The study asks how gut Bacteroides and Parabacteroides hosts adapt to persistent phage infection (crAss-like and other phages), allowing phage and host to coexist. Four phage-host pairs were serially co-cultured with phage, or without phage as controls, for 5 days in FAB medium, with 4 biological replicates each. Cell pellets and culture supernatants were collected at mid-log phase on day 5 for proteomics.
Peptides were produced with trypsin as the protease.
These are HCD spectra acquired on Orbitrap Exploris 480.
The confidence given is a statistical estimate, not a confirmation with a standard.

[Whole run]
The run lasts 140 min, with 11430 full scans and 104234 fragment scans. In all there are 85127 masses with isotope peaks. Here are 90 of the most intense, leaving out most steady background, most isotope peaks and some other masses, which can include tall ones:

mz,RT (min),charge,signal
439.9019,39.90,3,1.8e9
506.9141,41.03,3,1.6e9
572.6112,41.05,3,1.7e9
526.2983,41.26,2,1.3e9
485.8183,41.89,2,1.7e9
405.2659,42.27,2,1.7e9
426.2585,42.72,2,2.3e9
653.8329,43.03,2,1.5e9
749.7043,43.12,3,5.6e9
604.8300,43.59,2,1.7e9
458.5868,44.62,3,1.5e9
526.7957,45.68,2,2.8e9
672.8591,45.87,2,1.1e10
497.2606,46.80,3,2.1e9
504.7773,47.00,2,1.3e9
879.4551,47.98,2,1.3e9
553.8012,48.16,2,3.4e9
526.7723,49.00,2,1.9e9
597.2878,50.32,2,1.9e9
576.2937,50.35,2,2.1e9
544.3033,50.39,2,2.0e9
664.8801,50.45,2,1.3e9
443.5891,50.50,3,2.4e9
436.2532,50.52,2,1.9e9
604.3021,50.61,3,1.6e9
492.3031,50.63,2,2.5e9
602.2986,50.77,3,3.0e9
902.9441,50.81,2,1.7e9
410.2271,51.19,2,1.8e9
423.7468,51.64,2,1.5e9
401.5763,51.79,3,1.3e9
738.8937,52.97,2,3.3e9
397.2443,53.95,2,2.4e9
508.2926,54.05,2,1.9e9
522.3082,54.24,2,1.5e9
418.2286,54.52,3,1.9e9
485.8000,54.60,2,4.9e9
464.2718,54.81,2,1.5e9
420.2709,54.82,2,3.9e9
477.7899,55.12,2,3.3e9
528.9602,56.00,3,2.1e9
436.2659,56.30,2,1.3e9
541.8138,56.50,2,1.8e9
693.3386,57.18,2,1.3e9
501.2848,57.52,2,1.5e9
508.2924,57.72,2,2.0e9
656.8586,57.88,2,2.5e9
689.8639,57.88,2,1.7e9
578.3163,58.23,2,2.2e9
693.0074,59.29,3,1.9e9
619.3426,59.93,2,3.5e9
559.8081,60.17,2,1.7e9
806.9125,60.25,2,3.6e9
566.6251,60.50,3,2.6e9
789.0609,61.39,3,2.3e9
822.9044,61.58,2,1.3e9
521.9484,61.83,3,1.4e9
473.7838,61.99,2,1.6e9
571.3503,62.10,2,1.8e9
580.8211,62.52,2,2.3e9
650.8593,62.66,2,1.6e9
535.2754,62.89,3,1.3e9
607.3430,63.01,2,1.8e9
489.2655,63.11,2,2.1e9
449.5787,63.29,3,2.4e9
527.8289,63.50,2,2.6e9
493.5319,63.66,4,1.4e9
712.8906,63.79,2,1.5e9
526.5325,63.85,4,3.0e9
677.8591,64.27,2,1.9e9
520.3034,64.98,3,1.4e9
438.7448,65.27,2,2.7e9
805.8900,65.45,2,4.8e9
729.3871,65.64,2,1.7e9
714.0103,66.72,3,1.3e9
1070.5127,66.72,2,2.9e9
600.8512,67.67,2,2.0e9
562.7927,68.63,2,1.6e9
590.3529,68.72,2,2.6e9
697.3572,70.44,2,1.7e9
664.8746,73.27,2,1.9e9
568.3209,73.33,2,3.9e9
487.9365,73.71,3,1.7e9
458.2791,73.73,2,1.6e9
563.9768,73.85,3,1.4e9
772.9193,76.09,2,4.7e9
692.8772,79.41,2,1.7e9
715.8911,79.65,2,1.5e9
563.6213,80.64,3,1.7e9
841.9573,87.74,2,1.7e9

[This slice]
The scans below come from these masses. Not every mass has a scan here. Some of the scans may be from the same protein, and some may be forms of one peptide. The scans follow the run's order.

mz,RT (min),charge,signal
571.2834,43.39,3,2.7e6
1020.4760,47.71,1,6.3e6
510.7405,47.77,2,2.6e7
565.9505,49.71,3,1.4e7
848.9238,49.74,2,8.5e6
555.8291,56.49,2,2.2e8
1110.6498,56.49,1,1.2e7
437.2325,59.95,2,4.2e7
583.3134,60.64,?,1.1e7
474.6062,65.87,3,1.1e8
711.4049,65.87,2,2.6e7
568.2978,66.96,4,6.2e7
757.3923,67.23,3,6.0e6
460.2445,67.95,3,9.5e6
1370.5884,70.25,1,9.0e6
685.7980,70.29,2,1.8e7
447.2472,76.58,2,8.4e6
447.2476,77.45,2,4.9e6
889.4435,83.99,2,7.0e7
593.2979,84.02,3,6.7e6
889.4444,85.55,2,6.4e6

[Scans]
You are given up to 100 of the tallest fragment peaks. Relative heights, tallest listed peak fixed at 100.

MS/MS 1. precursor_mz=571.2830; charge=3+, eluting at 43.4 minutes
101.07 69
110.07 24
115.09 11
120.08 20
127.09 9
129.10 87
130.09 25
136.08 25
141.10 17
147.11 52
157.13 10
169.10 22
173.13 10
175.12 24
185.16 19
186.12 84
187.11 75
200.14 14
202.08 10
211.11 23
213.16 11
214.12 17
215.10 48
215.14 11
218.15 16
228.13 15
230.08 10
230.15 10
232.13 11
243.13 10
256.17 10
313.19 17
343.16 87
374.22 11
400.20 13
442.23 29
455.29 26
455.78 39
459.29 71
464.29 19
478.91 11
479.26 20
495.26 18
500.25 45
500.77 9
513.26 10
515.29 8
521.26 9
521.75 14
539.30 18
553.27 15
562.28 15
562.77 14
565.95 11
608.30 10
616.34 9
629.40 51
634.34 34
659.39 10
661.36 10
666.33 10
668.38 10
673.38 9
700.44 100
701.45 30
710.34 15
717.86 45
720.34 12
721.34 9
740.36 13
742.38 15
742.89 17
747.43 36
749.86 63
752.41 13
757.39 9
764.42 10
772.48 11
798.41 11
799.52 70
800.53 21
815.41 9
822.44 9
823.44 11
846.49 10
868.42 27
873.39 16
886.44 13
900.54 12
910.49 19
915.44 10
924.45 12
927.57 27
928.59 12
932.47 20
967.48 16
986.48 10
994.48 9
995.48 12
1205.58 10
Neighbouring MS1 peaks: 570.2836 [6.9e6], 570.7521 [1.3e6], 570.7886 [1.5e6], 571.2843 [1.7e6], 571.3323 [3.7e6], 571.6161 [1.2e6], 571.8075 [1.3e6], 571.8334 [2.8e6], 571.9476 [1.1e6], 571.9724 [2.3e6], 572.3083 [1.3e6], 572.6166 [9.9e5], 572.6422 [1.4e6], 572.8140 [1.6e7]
Labelled peaks: {"147.11": "y1 +K", "742.38": "y6", "608.30": "y10^2+", "749.86": "y13^2+ +PAD", "214.12": "b2 +NV", "129.10": "y1-18", "130.09": "y1-17", "230.15": "y2-64", "717.86": "y13-64^2+", "186.12": "a2", "136.08": "imm(Y)"}
Proposed peptide: NVPADSRTETYIAM[Oxidation]K (very likely)

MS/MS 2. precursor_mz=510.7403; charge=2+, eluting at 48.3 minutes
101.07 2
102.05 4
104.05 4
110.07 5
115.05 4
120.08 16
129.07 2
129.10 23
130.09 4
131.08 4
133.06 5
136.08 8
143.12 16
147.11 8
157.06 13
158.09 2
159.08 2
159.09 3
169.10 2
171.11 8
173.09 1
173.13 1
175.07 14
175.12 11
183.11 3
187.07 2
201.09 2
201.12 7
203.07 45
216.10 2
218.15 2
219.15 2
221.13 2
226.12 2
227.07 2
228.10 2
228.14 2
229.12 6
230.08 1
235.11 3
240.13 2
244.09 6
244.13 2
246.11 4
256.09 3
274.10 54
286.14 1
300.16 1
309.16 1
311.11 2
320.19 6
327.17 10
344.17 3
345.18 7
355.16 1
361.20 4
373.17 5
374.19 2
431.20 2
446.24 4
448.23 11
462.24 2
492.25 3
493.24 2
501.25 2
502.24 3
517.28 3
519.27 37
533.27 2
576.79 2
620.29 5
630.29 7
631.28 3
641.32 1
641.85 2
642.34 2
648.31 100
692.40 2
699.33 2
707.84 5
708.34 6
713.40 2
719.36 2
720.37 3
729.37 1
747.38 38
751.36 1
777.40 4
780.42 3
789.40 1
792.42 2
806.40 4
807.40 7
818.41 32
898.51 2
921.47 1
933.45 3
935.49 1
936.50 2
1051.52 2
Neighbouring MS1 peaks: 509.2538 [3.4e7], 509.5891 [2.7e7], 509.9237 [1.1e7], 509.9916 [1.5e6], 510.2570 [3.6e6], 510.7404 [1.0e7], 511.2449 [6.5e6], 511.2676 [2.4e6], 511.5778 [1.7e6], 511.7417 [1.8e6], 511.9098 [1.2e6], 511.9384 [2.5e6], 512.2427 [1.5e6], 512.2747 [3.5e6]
Labelled peaks: {"175.12": "y1 +R", "361.20": "y2 +W", "448.23": "y3 +S", "519.27": "y4 +A", "648.31": "y5 +E", "747.38": "y6 +V", "818.41": "y7 +A", "933.45": "y8 +D", "203.07": "b2 +SD", "274.10": "b3 +A", "373.17": "b4 +V", "158.09": "y1-17", "344.17": "y2-17", "431.20": "y3-17", "631.28": "y5-17", "729.37": "y6-18", "256.09": "b3-18", "355.16": "b4-18", "175.07": "a2", "246.11": "a3", "345.18": "a4", "131.08": "AS-28 internal", "143.12": "AV-28 internal", "159.08": "AS internal", "171.11": "AV internal", "173.09": "EA-28 internal", "187.07": "DA internal", "201.09": "EA internal", "201.12": "VE-28 internal", "229.12": "VE internal", "286.14": "DAV internal", "102.05": "imm(E)", "159.09": "imm(W)"}
Proposed peptide: SDAVEASWR (near certain)

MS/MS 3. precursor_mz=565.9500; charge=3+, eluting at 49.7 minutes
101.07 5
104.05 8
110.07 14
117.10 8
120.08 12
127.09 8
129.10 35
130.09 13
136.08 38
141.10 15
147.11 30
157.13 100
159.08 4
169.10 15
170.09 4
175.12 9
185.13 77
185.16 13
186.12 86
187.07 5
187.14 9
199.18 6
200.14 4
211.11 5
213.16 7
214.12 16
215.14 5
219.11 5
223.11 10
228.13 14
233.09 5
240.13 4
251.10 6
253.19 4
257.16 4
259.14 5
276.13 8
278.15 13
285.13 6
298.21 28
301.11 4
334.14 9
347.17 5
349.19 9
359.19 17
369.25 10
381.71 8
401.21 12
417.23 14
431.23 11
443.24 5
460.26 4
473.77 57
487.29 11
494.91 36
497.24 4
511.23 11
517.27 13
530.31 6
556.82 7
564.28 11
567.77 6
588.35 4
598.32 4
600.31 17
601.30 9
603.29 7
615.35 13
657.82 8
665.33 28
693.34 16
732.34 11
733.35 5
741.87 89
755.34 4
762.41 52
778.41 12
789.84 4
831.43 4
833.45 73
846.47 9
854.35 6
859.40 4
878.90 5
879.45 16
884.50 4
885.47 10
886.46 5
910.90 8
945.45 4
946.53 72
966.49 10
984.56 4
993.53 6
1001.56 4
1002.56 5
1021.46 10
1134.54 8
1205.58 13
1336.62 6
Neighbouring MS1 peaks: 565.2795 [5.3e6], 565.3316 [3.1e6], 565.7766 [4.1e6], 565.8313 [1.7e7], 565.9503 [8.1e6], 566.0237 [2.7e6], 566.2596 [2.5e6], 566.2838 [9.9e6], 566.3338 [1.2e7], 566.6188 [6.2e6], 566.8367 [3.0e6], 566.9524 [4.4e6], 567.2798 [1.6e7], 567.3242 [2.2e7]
Against scan 1, the neutral mass is about 16.00 Da lighter. The peaks in common include scan 1's b2 and y1. Shifted by that mass, divided by the ion's charge: that scan's y10^2+ to 600.31, y13^2+ to 741.87.
Labelled peaks: {"147.11": "y1 +K", "278.15": "y2 +M", "349.19": "y3 +A", "600.31": "y10^2+", "657.82": "y11^2+ +D", "693.34": "y12^2+ +A", "741.87": "y13^2+ +P", "494.91": "y13^3+", "214.12": "b2 +NV", "497.24": "b5 +PAD", "129.10": "y1-18", "130.09": "y1-17", "733.35": "y13-17^2+", "665.33": "b12-18^2+", "186.12": "a2", "104.05": "imm(M)", "136.08": "imm(Y)"}
Proposed peptide: NVPADSRTETYIAMK (near certain)
Probable co-eluting peptide: AILAFQKPDK [z=2] - b2 185.13, b3 298.21, y3 359.19, b4 369.25, y4 487.29, y5 615.35, y6 762.41, y7 833.45, y8 946.53, b9 984.56

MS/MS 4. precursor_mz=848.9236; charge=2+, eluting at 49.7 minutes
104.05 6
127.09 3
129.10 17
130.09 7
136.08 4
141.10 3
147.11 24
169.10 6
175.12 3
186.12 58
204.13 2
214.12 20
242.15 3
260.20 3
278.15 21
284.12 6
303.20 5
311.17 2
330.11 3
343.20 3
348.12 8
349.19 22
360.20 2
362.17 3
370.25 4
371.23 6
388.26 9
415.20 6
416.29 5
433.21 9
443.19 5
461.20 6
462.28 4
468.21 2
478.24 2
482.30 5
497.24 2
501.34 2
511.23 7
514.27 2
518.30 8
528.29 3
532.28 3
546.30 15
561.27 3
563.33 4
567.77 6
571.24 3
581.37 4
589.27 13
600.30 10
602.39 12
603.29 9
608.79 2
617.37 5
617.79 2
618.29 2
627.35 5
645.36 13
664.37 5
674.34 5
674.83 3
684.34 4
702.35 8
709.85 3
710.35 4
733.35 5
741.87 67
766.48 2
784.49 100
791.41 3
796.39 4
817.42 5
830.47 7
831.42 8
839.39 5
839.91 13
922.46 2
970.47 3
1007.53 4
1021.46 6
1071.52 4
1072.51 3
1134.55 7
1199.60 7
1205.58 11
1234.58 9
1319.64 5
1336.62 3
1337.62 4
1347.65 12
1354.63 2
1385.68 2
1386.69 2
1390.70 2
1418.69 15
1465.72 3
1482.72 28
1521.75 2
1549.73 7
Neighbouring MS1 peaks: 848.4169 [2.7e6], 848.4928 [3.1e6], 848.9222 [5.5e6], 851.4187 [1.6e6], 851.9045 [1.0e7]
Labelled peaks: {"147.11": "y1 +K", "278.15": "y2 +M", "349.19": "y3 +A", "462.28": "y4 +I", "1199.60": "y10", "600.30": "y10^2+", "1385.68": "y12 +AD", "1482.72": "y13 +P", "741.87": "y13^2+", "791.41": "y14^2+ +V", "214.12": "b2 +NV", "311.17": "b3 +P", "497.24": "b5 +AD", "970.47": "b9", "1071.52": "b10 +T", "1234.58": "b11 +Y", "617.79": "b11^2+", "1347.65": "b12 +I", "674.34": "b12^2+", "1418.69": "b13 +A", "709.85": "b13^2+", "1549.73": "b14 +M", "129.10": "y1-18", "130.09": "y1-17", "684.34": "y12-18^2+", "1465.72": "y13-17", "733.35": "y13-17^2+", "362.17": "b7-17^2+", "608.79": "b11-18^2+", "186.12": "a2", "1390.70": "a13", "839.91": "precursor-17^2+", "141.10": "PA-28 internal", "169.10": "PA internal", "284.12": "PAD internal", "104.05": "imm(M)", "136.08": "imm(Y)", "618.29": "b11^2+ iso1", "710.35": "b13^2+ iso1", "1386.69": "y12 iso1"}
Proposed peptide: NVPADSRTETYIAMK isolated at M+1 (near certain)

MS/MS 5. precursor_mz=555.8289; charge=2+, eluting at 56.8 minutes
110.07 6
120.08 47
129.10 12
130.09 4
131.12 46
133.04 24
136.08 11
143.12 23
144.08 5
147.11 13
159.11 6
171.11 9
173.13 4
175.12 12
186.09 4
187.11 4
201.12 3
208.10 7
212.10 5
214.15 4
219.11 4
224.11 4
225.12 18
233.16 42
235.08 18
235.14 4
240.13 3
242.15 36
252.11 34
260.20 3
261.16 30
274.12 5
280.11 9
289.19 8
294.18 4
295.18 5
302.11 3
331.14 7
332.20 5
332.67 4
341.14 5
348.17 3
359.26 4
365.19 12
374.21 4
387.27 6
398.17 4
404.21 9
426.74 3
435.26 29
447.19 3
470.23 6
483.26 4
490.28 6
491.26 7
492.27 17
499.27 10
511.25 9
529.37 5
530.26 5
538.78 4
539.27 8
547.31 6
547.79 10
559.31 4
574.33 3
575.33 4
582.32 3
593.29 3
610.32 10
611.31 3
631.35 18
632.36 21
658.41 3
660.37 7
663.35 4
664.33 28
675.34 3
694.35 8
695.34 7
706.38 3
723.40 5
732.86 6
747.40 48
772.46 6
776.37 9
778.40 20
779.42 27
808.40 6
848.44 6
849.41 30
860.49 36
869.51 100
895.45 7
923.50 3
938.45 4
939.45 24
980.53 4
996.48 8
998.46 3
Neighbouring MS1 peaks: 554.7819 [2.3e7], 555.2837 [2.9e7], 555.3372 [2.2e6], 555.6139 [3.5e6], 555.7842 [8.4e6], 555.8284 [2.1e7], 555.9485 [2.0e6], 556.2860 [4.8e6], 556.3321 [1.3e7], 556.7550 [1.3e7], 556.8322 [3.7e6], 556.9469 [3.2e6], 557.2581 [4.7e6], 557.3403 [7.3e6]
Labelled peaks: {"147.11": "y1 +K", "260.20": "y2 +L", "359.26": "y3 +V", "529.37": "y5 +GI", "658.41": "y6 +E", "772.46": "y7 +N", "869.51": "y8 +P", "435.26": "y8^2+", "242.15": "b2 +LQ", "129.10": "y1-18", "130.09": "y1-17", "426.74": "y8-17^2+", "980.53": "y9-17", "490.28": "y9-18^2+", "225.12": "b2-17", "214.15": "a2", "341.14": "PNE internal", "398.17": "PNEG internal", "511.25": "PNEGI internal", "610.32": "PNEGIV internal"}
Proposed peptide: LQPNEGIVLK (near certain)
Probable co-eluting peptide: AVC[Carbamidomethyl]FGSLAQR [z=2] - b2 171.11, y1 175.12, b3 331.14, y3 374.21, y6 631.35, y8 938.45

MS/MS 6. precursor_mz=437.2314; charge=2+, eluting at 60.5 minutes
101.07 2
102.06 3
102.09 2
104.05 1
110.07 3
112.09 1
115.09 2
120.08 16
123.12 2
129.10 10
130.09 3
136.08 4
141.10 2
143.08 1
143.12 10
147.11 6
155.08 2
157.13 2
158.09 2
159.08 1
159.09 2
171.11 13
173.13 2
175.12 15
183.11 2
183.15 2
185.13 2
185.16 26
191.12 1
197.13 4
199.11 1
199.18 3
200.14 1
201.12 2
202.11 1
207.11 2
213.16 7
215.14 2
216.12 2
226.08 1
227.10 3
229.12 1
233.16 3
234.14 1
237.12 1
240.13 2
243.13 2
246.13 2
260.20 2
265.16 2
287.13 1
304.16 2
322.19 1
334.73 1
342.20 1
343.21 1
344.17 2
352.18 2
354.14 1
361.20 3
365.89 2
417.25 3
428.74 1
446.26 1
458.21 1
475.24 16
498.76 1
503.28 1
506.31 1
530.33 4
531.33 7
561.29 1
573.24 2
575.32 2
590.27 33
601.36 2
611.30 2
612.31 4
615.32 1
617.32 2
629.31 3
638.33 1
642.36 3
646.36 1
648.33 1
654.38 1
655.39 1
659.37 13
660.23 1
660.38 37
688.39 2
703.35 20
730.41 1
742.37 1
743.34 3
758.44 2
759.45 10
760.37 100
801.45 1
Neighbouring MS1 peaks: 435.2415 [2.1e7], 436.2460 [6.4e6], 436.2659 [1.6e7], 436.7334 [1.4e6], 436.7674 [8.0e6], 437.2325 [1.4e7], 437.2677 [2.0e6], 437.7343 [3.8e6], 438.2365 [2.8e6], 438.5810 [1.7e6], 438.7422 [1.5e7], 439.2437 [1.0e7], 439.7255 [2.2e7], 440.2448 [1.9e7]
Labelled peaks: {"175.12": "y1 +R", "361.20": "y2 +W", "475.24": "y3 +N", "590.27": "y4 +D", "703.35": "y5 +I", "352.18": "y5^2+", "760.37": "y6 +G", "171.11": "b2 +IG", "158.09": "y1-17", "344.17": "y2-17", "573.24": "y4-17", "742.37": "y6-18", "743.34": "y6-17", "143.12": "a2", "201.12": "ID-28 internal", "229.12": "ID internal", "112.09": "imm(R-17)", "159.09": "imm(W)"}
Proposed peptide: IGIDNWR (near certain)
Probable co-eluting peptide: LVEIIER [z=2] - b2 213.16, y2 304.16, b3 342.20, y3 417.25, y4 530.33, y5 659.37, y6 758.44

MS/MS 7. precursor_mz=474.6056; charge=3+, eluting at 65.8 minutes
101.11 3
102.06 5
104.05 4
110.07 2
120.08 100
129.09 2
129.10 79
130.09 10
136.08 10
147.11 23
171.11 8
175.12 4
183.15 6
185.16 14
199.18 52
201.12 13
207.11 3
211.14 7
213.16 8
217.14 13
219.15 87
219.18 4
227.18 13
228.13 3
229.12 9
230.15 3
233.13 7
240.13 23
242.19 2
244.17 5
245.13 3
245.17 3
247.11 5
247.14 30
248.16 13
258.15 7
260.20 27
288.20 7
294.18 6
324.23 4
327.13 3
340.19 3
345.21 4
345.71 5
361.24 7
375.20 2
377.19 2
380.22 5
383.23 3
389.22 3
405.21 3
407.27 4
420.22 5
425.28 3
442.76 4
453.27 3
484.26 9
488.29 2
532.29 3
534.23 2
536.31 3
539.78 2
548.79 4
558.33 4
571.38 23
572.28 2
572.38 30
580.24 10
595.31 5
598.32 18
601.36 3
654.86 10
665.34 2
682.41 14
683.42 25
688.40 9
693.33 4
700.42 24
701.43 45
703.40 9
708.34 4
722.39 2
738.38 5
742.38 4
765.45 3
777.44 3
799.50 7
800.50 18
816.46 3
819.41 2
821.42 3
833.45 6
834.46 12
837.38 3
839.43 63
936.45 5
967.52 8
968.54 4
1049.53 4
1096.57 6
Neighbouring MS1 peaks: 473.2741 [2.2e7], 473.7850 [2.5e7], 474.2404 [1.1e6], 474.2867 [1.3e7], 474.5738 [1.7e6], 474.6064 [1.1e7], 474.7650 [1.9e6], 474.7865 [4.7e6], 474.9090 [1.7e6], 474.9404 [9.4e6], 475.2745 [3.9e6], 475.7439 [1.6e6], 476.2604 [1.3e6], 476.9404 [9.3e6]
Labelled peaks: {"147.11": "y1 +K", "260.20": "y2 +L", "595.31": "y5 +GYD", "742.38": "y6 +F", "839.43": "y7 +P", "420.22": "y7^2+", "967.52": "y8 +K", "484.26": "y8^2+", "1096.57": "y9 +E", "548.79": "y9^2+", "598.32": "y10^2+ +V", "654.86": "y11^2+ +I", "227.18": "b2 +II", "442.76": "b8^2+", "129.10": "y1-18", "130.09": "y1-17", "242.19": "y2-18", "821.42": "y7-18", "539.78": "y9-18^2+", "199.18": "a2", "693.33": "PFGYDL internal", "101.11": "imm(K)", "102.06": "imm(E)", "120.08": "imm(F)", "136.08": "imm(Y)"}
Proposed peptide: IIVEKPFGYDLK (near certain)

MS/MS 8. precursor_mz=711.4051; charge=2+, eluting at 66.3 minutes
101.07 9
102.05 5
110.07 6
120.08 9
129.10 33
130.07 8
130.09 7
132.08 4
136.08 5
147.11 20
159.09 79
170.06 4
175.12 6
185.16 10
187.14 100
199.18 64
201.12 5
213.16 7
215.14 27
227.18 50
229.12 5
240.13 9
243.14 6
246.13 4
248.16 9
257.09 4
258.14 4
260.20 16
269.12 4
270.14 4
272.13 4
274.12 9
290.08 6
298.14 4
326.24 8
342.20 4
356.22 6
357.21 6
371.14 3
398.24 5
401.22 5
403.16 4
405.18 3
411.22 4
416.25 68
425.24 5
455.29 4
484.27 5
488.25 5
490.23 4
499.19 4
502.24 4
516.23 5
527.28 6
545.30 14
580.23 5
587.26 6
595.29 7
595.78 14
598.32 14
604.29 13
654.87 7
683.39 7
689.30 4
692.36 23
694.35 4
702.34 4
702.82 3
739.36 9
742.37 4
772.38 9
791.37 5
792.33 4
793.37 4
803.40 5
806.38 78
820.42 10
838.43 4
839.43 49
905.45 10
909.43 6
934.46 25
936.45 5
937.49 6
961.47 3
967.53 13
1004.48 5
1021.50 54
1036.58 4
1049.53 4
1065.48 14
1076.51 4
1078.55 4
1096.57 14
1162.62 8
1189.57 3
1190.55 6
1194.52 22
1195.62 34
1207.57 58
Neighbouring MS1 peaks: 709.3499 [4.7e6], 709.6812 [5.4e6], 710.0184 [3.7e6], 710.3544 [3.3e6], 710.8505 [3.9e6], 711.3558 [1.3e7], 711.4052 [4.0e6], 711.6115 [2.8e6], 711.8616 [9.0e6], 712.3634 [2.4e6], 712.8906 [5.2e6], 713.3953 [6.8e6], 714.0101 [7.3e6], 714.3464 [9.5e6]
Same neutral mass as scan 7, at another charge. Recurring here: that scan's y1, y2, y6, y7, y8, y9, y10^2+ and y11^2+.
Labelled peaks: {"147.11": "y1 +K", "260.20": "y2 +L", "742.37": "y6", "839.43": "y7 +P", "967.53": "y8 +K", "1096.57": "y9 +E", "598.32": "y10^2+ +V", "654.87": "y11^2+ +I", "227.18": "b2 +II", "326.24": "b3 +V", "455.29": "b4 +E", "1162.62": "b10", "129.10": "y1-18", "130.09": "y1-17", "357.21": "y3-18", "1078.55": "y9-18", "199.18": "a2", "342.20": "IVE internal", "102.05": "imm(E)", "120.08": "imm(F)", "136.08": "imm(Y)"}
Proposed peptide: IIVEKPFGYDLK (near certain)
Probable co-eluting peptide: IIEC[Carbamidomethyl]VPNFSEGR [z=2] - y1 175.12, b3 356.22, y7 806.38, y8 905.45, y9 1065.48, y10 1194.52

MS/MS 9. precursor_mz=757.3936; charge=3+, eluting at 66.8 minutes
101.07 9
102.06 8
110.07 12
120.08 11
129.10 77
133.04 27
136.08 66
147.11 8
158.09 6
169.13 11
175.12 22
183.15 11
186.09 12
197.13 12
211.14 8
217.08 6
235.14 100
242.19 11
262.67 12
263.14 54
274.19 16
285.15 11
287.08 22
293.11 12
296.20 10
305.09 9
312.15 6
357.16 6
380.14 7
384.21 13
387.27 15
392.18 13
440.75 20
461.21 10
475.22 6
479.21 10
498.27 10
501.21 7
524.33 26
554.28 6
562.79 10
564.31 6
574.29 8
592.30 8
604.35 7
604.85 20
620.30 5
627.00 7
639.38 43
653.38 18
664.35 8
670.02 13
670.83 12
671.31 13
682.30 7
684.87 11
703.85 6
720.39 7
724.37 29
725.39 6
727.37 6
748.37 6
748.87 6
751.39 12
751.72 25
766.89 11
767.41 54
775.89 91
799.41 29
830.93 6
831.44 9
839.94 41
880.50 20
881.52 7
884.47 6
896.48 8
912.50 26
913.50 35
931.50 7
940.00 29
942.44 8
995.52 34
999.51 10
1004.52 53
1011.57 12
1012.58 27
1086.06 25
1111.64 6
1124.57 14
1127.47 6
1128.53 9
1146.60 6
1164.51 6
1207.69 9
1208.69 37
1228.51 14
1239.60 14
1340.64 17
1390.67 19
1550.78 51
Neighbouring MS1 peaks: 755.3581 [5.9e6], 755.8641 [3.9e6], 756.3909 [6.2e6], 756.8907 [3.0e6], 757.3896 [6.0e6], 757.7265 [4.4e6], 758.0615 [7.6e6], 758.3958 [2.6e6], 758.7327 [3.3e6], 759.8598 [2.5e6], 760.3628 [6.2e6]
Labelled peaks: {"175.12": "y1 +R", "274.19": "y2 +V", "387.27": "y3 +I", "524.33": "y4 +H", "262.67": "y4^2+", "653.38": "y5 +E", "767.41": "y6 +N", "384.21": "y6^2+", "880.50": "y7 +L", "440.75": "y7^2+", "995.52": "y8 +D", "498.27": "y8^2+", "1124.57": "y9 +E", "562.79": "y9^2+", "1239.60": "y10 +D", "620.30": "y10^2+", "1340.64": "y11 +T", "670.83": "y11^2+", "727.37": "y12^2+ +L", "1550.78": "y13 +P", "775.89": "y13^2+", "839.94": "y14^2+ +K", "896.48": "y15^2+ +L", "940.00": "y16^2+ +S", "627.00": "y16^3+", "1004.52": "y17^2+ +E", "670.02": "y17^3+", "1086.06": "y18^2+ +Y", "724.37": "y18^3+", "263.14": "b2 +VY", "392.18": "b3 +E", "479.21": "b4 +S", "592.30": "b5 +L", "720.39": "b6 +K", "1146.60": "b10", "1390.67": "b12 +ED", "158.09": "y1-17", "554.28": "y9-17^2+", "766.89": "y13-18^2+", "830.93": "y14-18^2+", "461.21": "b4-18", "574.29": "b5-18", "913.50": "b8-17", "235.14": "a2", "751.39": "precursor-18^3+", "751.72": "precursor-17^3+", "183.15": "PL-28 internal", "211.14": "PL internal", "217.08": "ES internal", "242.19": "LK internal", "293.11": "YE internal", "380.14": "YES internal", "102.06": "imm(E)", "110.07": "imm(H)", "136.08": "imm(Y)", "831.44": "y14-18^2+ iso1"}
Proposed peptide: VYESLKPLTDEDLNEHIVR (near certain)
Probable co-eluting peptide: GSC[Carbamidomethyl]PVVLC[Carbamidomethyl]PPGAGIK [z=2] - y1 147.11, b3 305.09, b5 501.21, y7 639.38, y8 799.41, y9 912.50, y12 1207.69

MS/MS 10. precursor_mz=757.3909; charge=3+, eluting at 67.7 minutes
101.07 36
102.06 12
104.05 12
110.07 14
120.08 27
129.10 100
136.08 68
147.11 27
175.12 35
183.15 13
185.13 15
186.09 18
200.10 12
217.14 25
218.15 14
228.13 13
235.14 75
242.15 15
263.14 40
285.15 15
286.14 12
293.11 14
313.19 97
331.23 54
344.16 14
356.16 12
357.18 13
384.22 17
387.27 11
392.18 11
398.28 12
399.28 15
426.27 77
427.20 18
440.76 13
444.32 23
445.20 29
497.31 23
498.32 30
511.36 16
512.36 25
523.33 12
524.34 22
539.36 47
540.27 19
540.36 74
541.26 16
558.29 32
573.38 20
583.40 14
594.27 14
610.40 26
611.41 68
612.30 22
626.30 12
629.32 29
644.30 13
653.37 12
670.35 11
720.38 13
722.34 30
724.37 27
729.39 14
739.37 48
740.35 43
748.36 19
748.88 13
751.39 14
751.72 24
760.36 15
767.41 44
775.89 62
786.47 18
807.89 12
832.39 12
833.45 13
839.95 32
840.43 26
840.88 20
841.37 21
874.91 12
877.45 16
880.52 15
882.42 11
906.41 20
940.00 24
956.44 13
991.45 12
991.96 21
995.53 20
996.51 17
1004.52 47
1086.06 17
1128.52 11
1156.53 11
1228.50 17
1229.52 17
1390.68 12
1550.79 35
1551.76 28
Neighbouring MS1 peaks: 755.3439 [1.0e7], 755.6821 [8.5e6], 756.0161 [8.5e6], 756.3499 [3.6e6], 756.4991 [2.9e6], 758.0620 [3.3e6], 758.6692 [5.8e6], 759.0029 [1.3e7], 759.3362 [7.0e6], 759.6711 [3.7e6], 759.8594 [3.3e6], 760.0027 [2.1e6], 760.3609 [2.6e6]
Same precursor as scan 9. Shared peaks include scan 9's y8, y13, y13^2+, y14^2+, y16^2+, y17^2+, y18^2+ and y18^3+.
Labelled peaks: {"175.12": "y1 +R", "387.27": "y3 +IV", "524.34": "y4 +H", "653.37": "y5 +E", "767.41": "y6 +N", "384.22": "y6^2+", "440.76": "y7^2+ +L", "995.53": "y8 +D", "1550.79": "y13", "775.89": "y13^2+", "839.95": "y14^2+ +K", "940.00": "y16^2+ +SL", "1004.52": "y17^2+ +E", "1086.06": "y18^2+ +Y", "724.37": "y18^3+", "263.14": "b2 +VY", "392.18": "b3 +E", "720.38": "b6 +SLK", "1390.68": "b12", "629.32": "b11-18^2+", "235.14": "a2", "751.39": "precursor-18^3+", "751.72": "precursor-17^3+", "357.18": "LNE internal", "426.27": "SLKP internal", "102.06": "imm(E)", "110.07": "imm(H)", "136.08": "imm(Y)"}
Proposed peptide: VYESLKPLTDEDLNEHIVR (near certain)

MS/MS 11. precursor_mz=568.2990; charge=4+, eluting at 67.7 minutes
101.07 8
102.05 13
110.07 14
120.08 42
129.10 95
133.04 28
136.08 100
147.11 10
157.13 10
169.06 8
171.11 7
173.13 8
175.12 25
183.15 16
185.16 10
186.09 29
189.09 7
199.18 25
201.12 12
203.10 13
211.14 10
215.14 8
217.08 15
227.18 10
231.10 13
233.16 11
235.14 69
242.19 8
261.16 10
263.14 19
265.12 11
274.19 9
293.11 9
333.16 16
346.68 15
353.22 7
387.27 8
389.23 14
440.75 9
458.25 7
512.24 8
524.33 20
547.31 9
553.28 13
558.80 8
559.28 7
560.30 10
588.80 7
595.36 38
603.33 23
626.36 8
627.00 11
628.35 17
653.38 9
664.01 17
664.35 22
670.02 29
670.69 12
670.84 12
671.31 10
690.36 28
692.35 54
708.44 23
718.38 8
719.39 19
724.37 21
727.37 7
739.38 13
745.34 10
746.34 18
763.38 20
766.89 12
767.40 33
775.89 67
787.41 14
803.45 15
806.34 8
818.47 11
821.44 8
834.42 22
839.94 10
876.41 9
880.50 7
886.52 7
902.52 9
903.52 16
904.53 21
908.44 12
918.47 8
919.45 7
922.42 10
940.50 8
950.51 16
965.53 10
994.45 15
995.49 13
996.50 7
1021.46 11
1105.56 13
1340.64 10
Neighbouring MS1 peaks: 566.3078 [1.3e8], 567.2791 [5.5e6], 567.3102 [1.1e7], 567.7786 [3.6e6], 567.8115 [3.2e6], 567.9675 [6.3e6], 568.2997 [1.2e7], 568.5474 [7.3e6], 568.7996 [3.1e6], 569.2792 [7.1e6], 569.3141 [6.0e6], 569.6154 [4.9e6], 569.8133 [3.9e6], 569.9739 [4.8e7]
The same neutral mass as scan 9, at another charge. Recurring here: scan 9's y7^2+, y11, y12^2+, y13^2+, y14^2+, y16^3+, y17^3+ and y18^3+.
Labelled peaks: {"175.12": "y1 +R", "274.19": "y2 +V", "387.27": "y3 +I", "524.33": "y4 +H", "653.38": "y5 +E", "880.50": "y7 +LN", "440.75": "y7^2+", "1340.64": "y11", "727.37": "y12^2+ +L", "775.89": "y13^2+ +P", "839.94": "y14^2+ +K", "560.30": "y14^3+", "627.00": "y16^3+ +SL", "670.02": "y17^3+ +E", "724.37": "y18^3+ +Y", "263.14": "b2 +VY", "766.89": "y13-18^2+", "235.14": "a2", "102.05": "imm(E)", "110.07": "imm(H)", "136.08": "imm(Y)"}
Proposed peptide: VYESLKPLTDEDLNEHIVR (near certain)
Probable co-eluting peptide: NKPIAAIC[Carbamidomethyl]AAPM[Oxidation]MLGK [z=3] - y1 147.11, b6 595.36, y6 692.35, b7 708.44, y7 763.38, y8 834.42, y9 994.45

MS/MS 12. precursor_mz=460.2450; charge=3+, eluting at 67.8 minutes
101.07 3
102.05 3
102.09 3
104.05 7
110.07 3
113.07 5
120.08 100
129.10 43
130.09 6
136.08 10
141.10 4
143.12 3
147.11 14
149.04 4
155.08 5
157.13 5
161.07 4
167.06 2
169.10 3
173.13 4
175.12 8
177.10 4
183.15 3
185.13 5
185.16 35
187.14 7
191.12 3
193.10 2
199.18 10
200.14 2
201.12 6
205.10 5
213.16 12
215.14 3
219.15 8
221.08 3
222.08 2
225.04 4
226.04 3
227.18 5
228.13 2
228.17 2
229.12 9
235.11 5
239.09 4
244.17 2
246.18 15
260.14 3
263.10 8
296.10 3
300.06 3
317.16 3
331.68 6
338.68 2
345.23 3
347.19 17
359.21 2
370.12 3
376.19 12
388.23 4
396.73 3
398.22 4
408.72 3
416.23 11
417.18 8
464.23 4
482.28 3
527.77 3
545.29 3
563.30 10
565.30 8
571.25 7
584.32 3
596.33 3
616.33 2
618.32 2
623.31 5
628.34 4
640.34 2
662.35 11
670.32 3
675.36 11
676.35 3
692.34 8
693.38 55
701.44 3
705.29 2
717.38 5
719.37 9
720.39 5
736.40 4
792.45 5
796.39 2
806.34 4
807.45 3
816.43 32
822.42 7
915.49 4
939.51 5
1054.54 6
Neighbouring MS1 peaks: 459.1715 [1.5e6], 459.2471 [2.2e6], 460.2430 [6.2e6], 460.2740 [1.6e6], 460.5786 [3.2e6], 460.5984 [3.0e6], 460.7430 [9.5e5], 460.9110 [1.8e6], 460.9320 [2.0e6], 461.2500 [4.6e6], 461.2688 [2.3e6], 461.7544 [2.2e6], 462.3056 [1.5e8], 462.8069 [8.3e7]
Labelled peaks: {"147.11": "y1 +K", "246.18": "y2 +V", "565.30": "y5 +GFD", "662.35": "y6 +P", "331.68": "y6^2+", "719.37": "y7 +G", "816.43": "y8 +P", "408.72": "y8^2+", "915.49": "y9 +V", "616.33": "y12^2+ +GMK", "205.10": "b2 +FG", "464.23": "b4 +MK", "563.30": "b5 +V", "717.38": "b7 +PG", "129.10": "y1-18", "130.09": "y1-17", "228.17": "y2-18", "545.29": "b5-18", "177.10": "a2", "317.16": "GMK internal", "359.21": "MKV internal", "416.23": "GMKV internal", "417.18": "PGFD internal", "571.25": "PGPGFD internal", "104.05": "imm(M)", "120.08": "imm(F)"}
Proposed peptide: FGMKVPGPGFDVK (near certain)
Probable co-eluting peptide: VIIDFVPNHVAR [z=3] - y1 175.12, b2 213.16, y4 482.28, y5 596.33, y6 693.38, y7 792.45, y8 939.51, y9 1054.54

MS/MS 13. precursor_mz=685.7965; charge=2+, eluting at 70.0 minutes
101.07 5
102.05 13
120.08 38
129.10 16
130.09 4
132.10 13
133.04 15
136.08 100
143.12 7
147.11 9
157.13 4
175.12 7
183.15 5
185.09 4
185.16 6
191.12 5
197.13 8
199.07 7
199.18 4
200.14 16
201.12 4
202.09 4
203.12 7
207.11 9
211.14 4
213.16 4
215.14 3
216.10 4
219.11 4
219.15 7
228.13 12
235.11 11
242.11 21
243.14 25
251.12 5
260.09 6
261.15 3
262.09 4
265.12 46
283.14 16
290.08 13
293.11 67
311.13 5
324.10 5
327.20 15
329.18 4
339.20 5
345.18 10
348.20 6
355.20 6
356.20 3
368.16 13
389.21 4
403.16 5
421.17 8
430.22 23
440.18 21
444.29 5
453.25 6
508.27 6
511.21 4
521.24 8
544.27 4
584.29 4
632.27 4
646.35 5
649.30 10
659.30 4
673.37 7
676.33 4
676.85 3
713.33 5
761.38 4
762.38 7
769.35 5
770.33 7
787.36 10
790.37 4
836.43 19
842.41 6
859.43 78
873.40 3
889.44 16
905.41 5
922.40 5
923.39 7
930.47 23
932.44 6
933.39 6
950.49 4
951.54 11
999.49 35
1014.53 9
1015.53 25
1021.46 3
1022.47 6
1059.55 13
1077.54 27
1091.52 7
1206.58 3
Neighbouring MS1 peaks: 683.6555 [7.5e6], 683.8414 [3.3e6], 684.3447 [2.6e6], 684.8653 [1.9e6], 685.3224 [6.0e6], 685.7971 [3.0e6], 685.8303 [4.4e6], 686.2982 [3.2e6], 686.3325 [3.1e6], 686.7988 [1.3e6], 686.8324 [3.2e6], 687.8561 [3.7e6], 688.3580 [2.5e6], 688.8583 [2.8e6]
Labelled peaks: {"132.10": "y1 +L", "261.15": "y2 +E", "421.17": "y3 +C[Carbamidomethyl]", "228.13": "b2 +NL", "329.18": "b3 +T", "544.27": "b5 +NT", "659.30": "b6 +D", "787.36": "b7 +Q", "243.14": "y2-18", "403.16": "y3-18", "769.35": "b7-18", "770.33": "b7-17", "933.39": "b8-17", "200.14": "a2", "101.07": "imm(Q)", "102.05": "imm(E)", "133.04": "imm(C(cam))", "136.08": "imm(Y)"}
Proposed peptide: NLTNTDQYC[Carbamidomethyl]EL (near certain)
Probable co-eluting peptide: YEFAPIQNMEK [z=2] - y1 147.11, b2 293.11, b3 440.18, b4 511.21, y4 521.24, y5 649.30, y6 762.38, y7 859.43, y8 930.47, y9 1077.54, y10 1206.58

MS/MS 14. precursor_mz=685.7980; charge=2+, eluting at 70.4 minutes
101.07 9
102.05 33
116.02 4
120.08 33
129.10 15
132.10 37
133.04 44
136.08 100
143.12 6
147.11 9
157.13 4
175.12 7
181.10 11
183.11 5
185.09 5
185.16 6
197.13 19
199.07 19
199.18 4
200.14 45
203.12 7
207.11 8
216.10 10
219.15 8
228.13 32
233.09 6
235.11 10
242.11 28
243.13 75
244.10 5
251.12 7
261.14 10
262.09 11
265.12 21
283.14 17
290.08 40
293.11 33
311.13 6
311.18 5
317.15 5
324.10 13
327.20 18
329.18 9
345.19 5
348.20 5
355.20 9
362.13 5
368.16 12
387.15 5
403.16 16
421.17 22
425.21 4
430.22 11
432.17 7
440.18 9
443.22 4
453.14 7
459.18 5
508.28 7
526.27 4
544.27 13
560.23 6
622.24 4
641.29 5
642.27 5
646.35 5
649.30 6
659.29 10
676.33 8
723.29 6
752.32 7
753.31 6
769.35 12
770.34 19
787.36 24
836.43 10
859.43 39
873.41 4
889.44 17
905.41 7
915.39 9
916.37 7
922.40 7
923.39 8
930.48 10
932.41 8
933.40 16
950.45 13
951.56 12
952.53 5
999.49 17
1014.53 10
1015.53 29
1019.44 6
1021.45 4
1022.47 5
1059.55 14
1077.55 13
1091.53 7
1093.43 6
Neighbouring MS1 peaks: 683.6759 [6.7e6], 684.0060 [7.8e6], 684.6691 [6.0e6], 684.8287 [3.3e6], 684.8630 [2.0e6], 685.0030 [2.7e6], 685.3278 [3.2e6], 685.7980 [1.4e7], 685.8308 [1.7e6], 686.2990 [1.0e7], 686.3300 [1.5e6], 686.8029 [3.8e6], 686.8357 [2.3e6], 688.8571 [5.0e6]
The same precursor as scan 13 and at about the same time. Shared peaks include that scan's b2, b3, b5, b6, b7, y1, y2 and y3.
Labelled peaks: {"132.10": "y1 +L", "261.14": "y2 +E", "421.17": "y3 +C[Carbamidomethyl]", "228.13": "b2 +NL", "329.18": "b3 +T", "443.22": "b4 +N", "544.27": "b5 +T", "659.29": "b6 +D", "787.36": "b7 +Q", "243.13": "y2-18", "403.16": "y3-18", "425.21": "b4-18", "526.27": "b5-18", "641.29": "b6-18", "642.27": "b6-17", "769.35": "b7-18", "770.34": "b7-17", "932.41": "b8-18", "933.40": "b8-17", "1093.43": "b9-17", "200.14": "a2", "317.15": "TNT internal", "432.17": "TNTD internal", "453.14": "YC[Carbamidomethyl]E internal", "459.18": "NTDQ internal", "101.07": "imm(Q)", "102.05": "imm(E)", "133.04": "imm(C(cam))", "136.08": "imm(Y)"}
Proposed peptide: NLTNTDQYC[Carbamidomethyl]EL (near certain)
Probable co-eluting peptide: YEFAPIQNMEK [z=2] - y1 147.11, b2 293.11, b3 440.18, y5 649.30, y7 859.43, y8 930.48

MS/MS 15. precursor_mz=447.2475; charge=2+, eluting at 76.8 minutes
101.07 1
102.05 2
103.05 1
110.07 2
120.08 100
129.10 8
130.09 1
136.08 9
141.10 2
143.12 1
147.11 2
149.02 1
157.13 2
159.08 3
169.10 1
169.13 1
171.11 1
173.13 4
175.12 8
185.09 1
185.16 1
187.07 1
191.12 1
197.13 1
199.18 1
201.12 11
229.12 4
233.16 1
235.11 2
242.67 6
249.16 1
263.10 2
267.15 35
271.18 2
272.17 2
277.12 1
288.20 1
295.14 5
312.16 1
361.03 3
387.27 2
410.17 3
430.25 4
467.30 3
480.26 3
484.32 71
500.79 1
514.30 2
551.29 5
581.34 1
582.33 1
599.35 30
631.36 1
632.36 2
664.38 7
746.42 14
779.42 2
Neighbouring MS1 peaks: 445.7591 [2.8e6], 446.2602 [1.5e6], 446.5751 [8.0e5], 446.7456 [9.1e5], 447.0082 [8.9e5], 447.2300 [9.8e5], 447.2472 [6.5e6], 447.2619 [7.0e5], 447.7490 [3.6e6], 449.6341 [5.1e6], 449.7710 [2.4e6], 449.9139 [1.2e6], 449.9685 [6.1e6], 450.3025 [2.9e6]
Labelled peaks: {"175.12": "y1 +R", "288.20": "y2 +L", "387.27": "y3 +V", "484.32": "y4 +P", "242.67": "y4^2+", "599.35": "y5 +D", "746.42": "y6 +F", "295.14": "b2 +FF", "410.17": "b3 +D", "271.18": "y2-17", "467.30": "y4-17", "581.34": "y5-18", "582.33": "y5-17", "267.15": "a2", "169.13": "PV-28 internal", "197.13": "PV internal", "235.11": "FD-28 internal", "263.10": "FD internal", "312.16": "DPV internal", "120.08": "imm(F)"}
Proposed peptide: FFDPVLR (near certain)

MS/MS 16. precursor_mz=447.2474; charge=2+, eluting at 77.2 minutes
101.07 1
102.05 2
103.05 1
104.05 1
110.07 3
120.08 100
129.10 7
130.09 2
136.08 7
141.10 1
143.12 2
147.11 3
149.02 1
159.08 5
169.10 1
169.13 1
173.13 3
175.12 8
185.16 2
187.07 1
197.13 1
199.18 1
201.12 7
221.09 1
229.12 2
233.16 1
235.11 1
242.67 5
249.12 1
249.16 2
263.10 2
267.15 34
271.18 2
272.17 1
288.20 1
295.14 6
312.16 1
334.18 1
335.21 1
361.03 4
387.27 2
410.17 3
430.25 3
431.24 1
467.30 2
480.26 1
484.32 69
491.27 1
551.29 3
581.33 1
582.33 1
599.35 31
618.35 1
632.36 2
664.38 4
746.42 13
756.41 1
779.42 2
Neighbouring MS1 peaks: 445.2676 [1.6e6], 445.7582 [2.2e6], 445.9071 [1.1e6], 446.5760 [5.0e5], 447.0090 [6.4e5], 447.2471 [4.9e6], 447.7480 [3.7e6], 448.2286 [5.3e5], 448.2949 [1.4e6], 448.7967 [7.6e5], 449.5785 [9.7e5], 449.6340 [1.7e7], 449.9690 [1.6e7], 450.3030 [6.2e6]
The same precursor as scan 15 and at about the same time. Recurring here: scan 15's b3, y1, y2, y3, y4, y4^2+, y5 and y6.
Labelled peaks: {"175.12": "y1 +R", "288.20": "y2 +L", "387.27": "y3 +V", "484.32": "y4 +P", "242.67": "y4^2+", "599.35": "y5 +D", "746.42": "y6 +F", "295.14": "b2 +FF", "410.17": "b3 +D", "271.18": "y2-17", "467.30": "y4-17", "582.33": "y5-17", "267.15": "a2", "169.13": "PV-28 internal", "197.13": "PV internal", "235.11": "FD-28 internal", "263.10": "FD internal", "312.16": "DPV internal", "120.08": "imm(F)"}
Proposed peptide: FFDPVLR (near certain)

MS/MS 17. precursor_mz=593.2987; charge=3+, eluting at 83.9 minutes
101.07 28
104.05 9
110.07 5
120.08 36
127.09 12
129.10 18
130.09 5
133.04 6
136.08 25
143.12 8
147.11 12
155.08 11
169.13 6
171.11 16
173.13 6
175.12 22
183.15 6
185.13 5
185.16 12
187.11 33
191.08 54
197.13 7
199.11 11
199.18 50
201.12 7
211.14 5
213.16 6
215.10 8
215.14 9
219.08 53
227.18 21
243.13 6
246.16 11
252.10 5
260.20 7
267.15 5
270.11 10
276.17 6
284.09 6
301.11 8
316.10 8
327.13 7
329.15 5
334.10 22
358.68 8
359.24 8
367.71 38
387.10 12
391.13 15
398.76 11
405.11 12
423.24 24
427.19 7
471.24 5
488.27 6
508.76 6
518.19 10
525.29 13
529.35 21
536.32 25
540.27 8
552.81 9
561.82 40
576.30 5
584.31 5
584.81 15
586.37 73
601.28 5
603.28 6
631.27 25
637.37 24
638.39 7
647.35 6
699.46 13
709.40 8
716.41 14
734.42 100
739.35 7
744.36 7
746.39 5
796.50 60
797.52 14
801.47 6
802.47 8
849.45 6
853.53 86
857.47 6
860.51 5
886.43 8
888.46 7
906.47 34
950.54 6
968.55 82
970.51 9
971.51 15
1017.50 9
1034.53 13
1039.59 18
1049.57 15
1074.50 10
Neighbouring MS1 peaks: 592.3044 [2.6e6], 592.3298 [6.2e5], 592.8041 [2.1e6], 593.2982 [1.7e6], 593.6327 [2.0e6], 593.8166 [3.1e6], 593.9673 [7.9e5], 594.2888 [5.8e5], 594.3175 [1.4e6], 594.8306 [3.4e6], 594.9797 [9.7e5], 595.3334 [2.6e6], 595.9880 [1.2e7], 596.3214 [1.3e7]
Labelled peaks: {"175.12": "y1 +R", "276.17": "y2 +T", "423.24": "y3 +F", "536.32": "y4 +L", "637.37": "y5 +T", "734.42": "y6 +P", "367.71": "y6^2+", "849.45": "y7 +D", "906.47": "y8 +G", "1034.53": "y9 +Q", "227.18": "b2 +LI", "471.24": "b4 +ED", "631.27": "b5 +C[Carbamidomethyl]", "744.36": "b6 +I", "716.41": "y6-18", "888.46": "y8-18", "1017.50": "y9-17", "508.76": "y9-18^2+", "199.18": "a2", "603.28": "a5", "270.11": "GDP internal", "301.11": "QGD internal", "387.10": "EDC[Carbamidomethyl]-18 internal", "405.11": "EDC[Carbamidomethyl] internal", "518.19": "IEDC[Carbamidomethyl] internal", "101.07": "imm(Q)", "120.08": "imm(F)", "133.04": "imm(C(cam))"}
Proposed peptide: LIEDC[Carbamidomethyl]IQGDPTLFTR (near certain)
Probable co-eluting peptide: M[Oxidation]ADGPLGGLLAR [z=2] - b2 219.08, y2 246.16, b3 334.10, y3 359.24, b4 391.13, y5 529.35, y6 586.37, y8 796.50, y9 853.53, y10 968.55, y11 1039.59

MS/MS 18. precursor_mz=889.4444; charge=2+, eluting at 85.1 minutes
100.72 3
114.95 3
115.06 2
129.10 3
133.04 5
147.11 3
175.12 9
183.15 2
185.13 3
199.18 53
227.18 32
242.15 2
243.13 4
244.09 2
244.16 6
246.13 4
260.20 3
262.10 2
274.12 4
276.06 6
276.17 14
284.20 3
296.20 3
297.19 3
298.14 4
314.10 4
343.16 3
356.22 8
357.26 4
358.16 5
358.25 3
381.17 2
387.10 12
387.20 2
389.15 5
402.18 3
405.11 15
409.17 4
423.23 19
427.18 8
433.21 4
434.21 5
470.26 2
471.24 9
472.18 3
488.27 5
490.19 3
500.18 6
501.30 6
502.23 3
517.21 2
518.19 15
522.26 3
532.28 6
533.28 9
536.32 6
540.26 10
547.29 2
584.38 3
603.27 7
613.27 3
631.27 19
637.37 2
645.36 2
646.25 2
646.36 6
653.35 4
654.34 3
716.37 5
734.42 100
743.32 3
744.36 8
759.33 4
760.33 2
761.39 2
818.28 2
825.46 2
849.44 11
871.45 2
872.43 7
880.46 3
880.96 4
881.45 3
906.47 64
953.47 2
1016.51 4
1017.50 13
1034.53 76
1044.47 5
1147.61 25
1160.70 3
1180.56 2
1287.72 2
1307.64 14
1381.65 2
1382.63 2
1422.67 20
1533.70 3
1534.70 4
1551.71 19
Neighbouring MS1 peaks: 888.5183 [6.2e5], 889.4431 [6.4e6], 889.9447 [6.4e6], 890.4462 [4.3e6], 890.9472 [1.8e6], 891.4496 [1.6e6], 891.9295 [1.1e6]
The same neutral mass as scan 17, in a different charge state. Shared peaks include that scan's y2, y3, y4, y5, y6, y7, y8 and y9.
Labelled peaks: {"175.12": "y1 +R", "276.17": "y2 +T", "423.23": "y3 +F", "536.32": "y4 +L", "637.37": "y5 +T", "734.42": "y6 +P", "849.44": "y7 +D", "906.47": "y8 +G", "1034.53": "y9 +Q", "1147.61": "y10 +I", "1307.64": "y11 +C[Carbamidomethyl]", "1422.67": "y12 +D", "1551.71": "y13 +E", "227.18": "b2 +LI", "356.22": "b3 +E", "471.24": "b4 +D", "631.27": "b5 +C[Carbamidomethyl]", "744.36": "b6 +I", "1044.47": "b9 +QGD", "1016.51": "y9-18", "1017.50": "y9-17", "1533.70": "y13-18", "613.27": "b5-18", "199.18": "a2", "242.15": "IQ internal", "243.13": "IE internal", "246.13": "C[Carbamidomethyl]I-28 internal", "274.12": "C[Carbamidomethyl]I internal", "276.06": "DC[Carbamidomethyl] internal", "358.16": "IED internal", "387.10": "EDC[Carbamidomethyl]-18 internal", "389.15": "DC[Carbamidomethyl]I internal", "402.18": "C[Carbamidomethyl]IQ internal", "405.11": "EDC[Carbamidomethyl] internal", "517.21": "DC[Carbamidomethyl]IQ internal", "518.19": "IEDC[Carbamidomethyl] internal", "133.04": "imm(C(cam))", "1534.70": "y13-18 iso1"}
Proposed peptide: LIEDC[Carbamidomethyl]IQGDPTLFTR (near certain)

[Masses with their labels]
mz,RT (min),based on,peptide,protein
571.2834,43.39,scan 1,NVPADSRTETYIAM[Oxidation]K,zwf
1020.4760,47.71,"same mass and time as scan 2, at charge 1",SDAVEASWR,zwf
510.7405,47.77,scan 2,SDAVEASWR,zwf
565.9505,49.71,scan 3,NVPADSRTETYIAMK,zwf
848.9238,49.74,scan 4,NVPADSRTETYIAMK isolated at M+1,zwf
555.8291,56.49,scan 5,LQPNEGIVLK,zwf
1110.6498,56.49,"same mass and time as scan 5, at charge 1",LQPNEGIVLK,zwf
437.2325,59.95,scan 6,IGIDNWR,zwf
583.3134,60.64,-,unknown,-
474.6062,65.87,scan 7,IIVEKPFGYDLK,zwf
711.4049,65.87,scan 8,IIVEKPFGYDLK,zwf
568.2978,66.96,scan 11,VYESLKPLTDEDLNEHIVR,zwf
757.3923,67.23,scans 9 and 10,VYESLKPLTDEDLNEHIVR,zwf
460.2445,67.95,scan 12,FGMKVPGPGFDVK,zwf
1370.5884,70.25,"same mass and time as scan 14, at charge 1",NLTNTDQYC[Carbamidomethyl]EL,zwf
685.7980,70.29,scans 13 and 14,NLTNTDQYC[Carbamidomethyl]EL,zwf
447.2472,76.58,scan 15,FFDPVLR,zwf
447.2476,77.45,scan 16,FFDPVLR,zwf
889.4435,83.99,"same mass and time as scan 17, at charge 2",LIEDC[Carbamidomethyl]IQGDPTLFTR,zwf
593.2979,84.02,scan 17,LIEDC[Carbamidomethyl]IQGDPTLFTR,zwf
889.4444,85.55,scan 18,LIEDC[Carbamidomethyl]IQGDPTLFTR,zwf

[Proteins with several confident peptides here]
- Scans 1, 2, 3, 4, 5, 6, 7, 8, 9, 10, 11, 12, 13, 14, 15, 16, 17 and 18: 10 peptides of Glucose-6-phosphate 1-dehydrogenase (zwf, A0A139KYW3, Bacteroides intestinalis). These scans cover residues 151-162, 275-293, 310-331, 381-403, 426-456 and 496-506 of its 506 residues.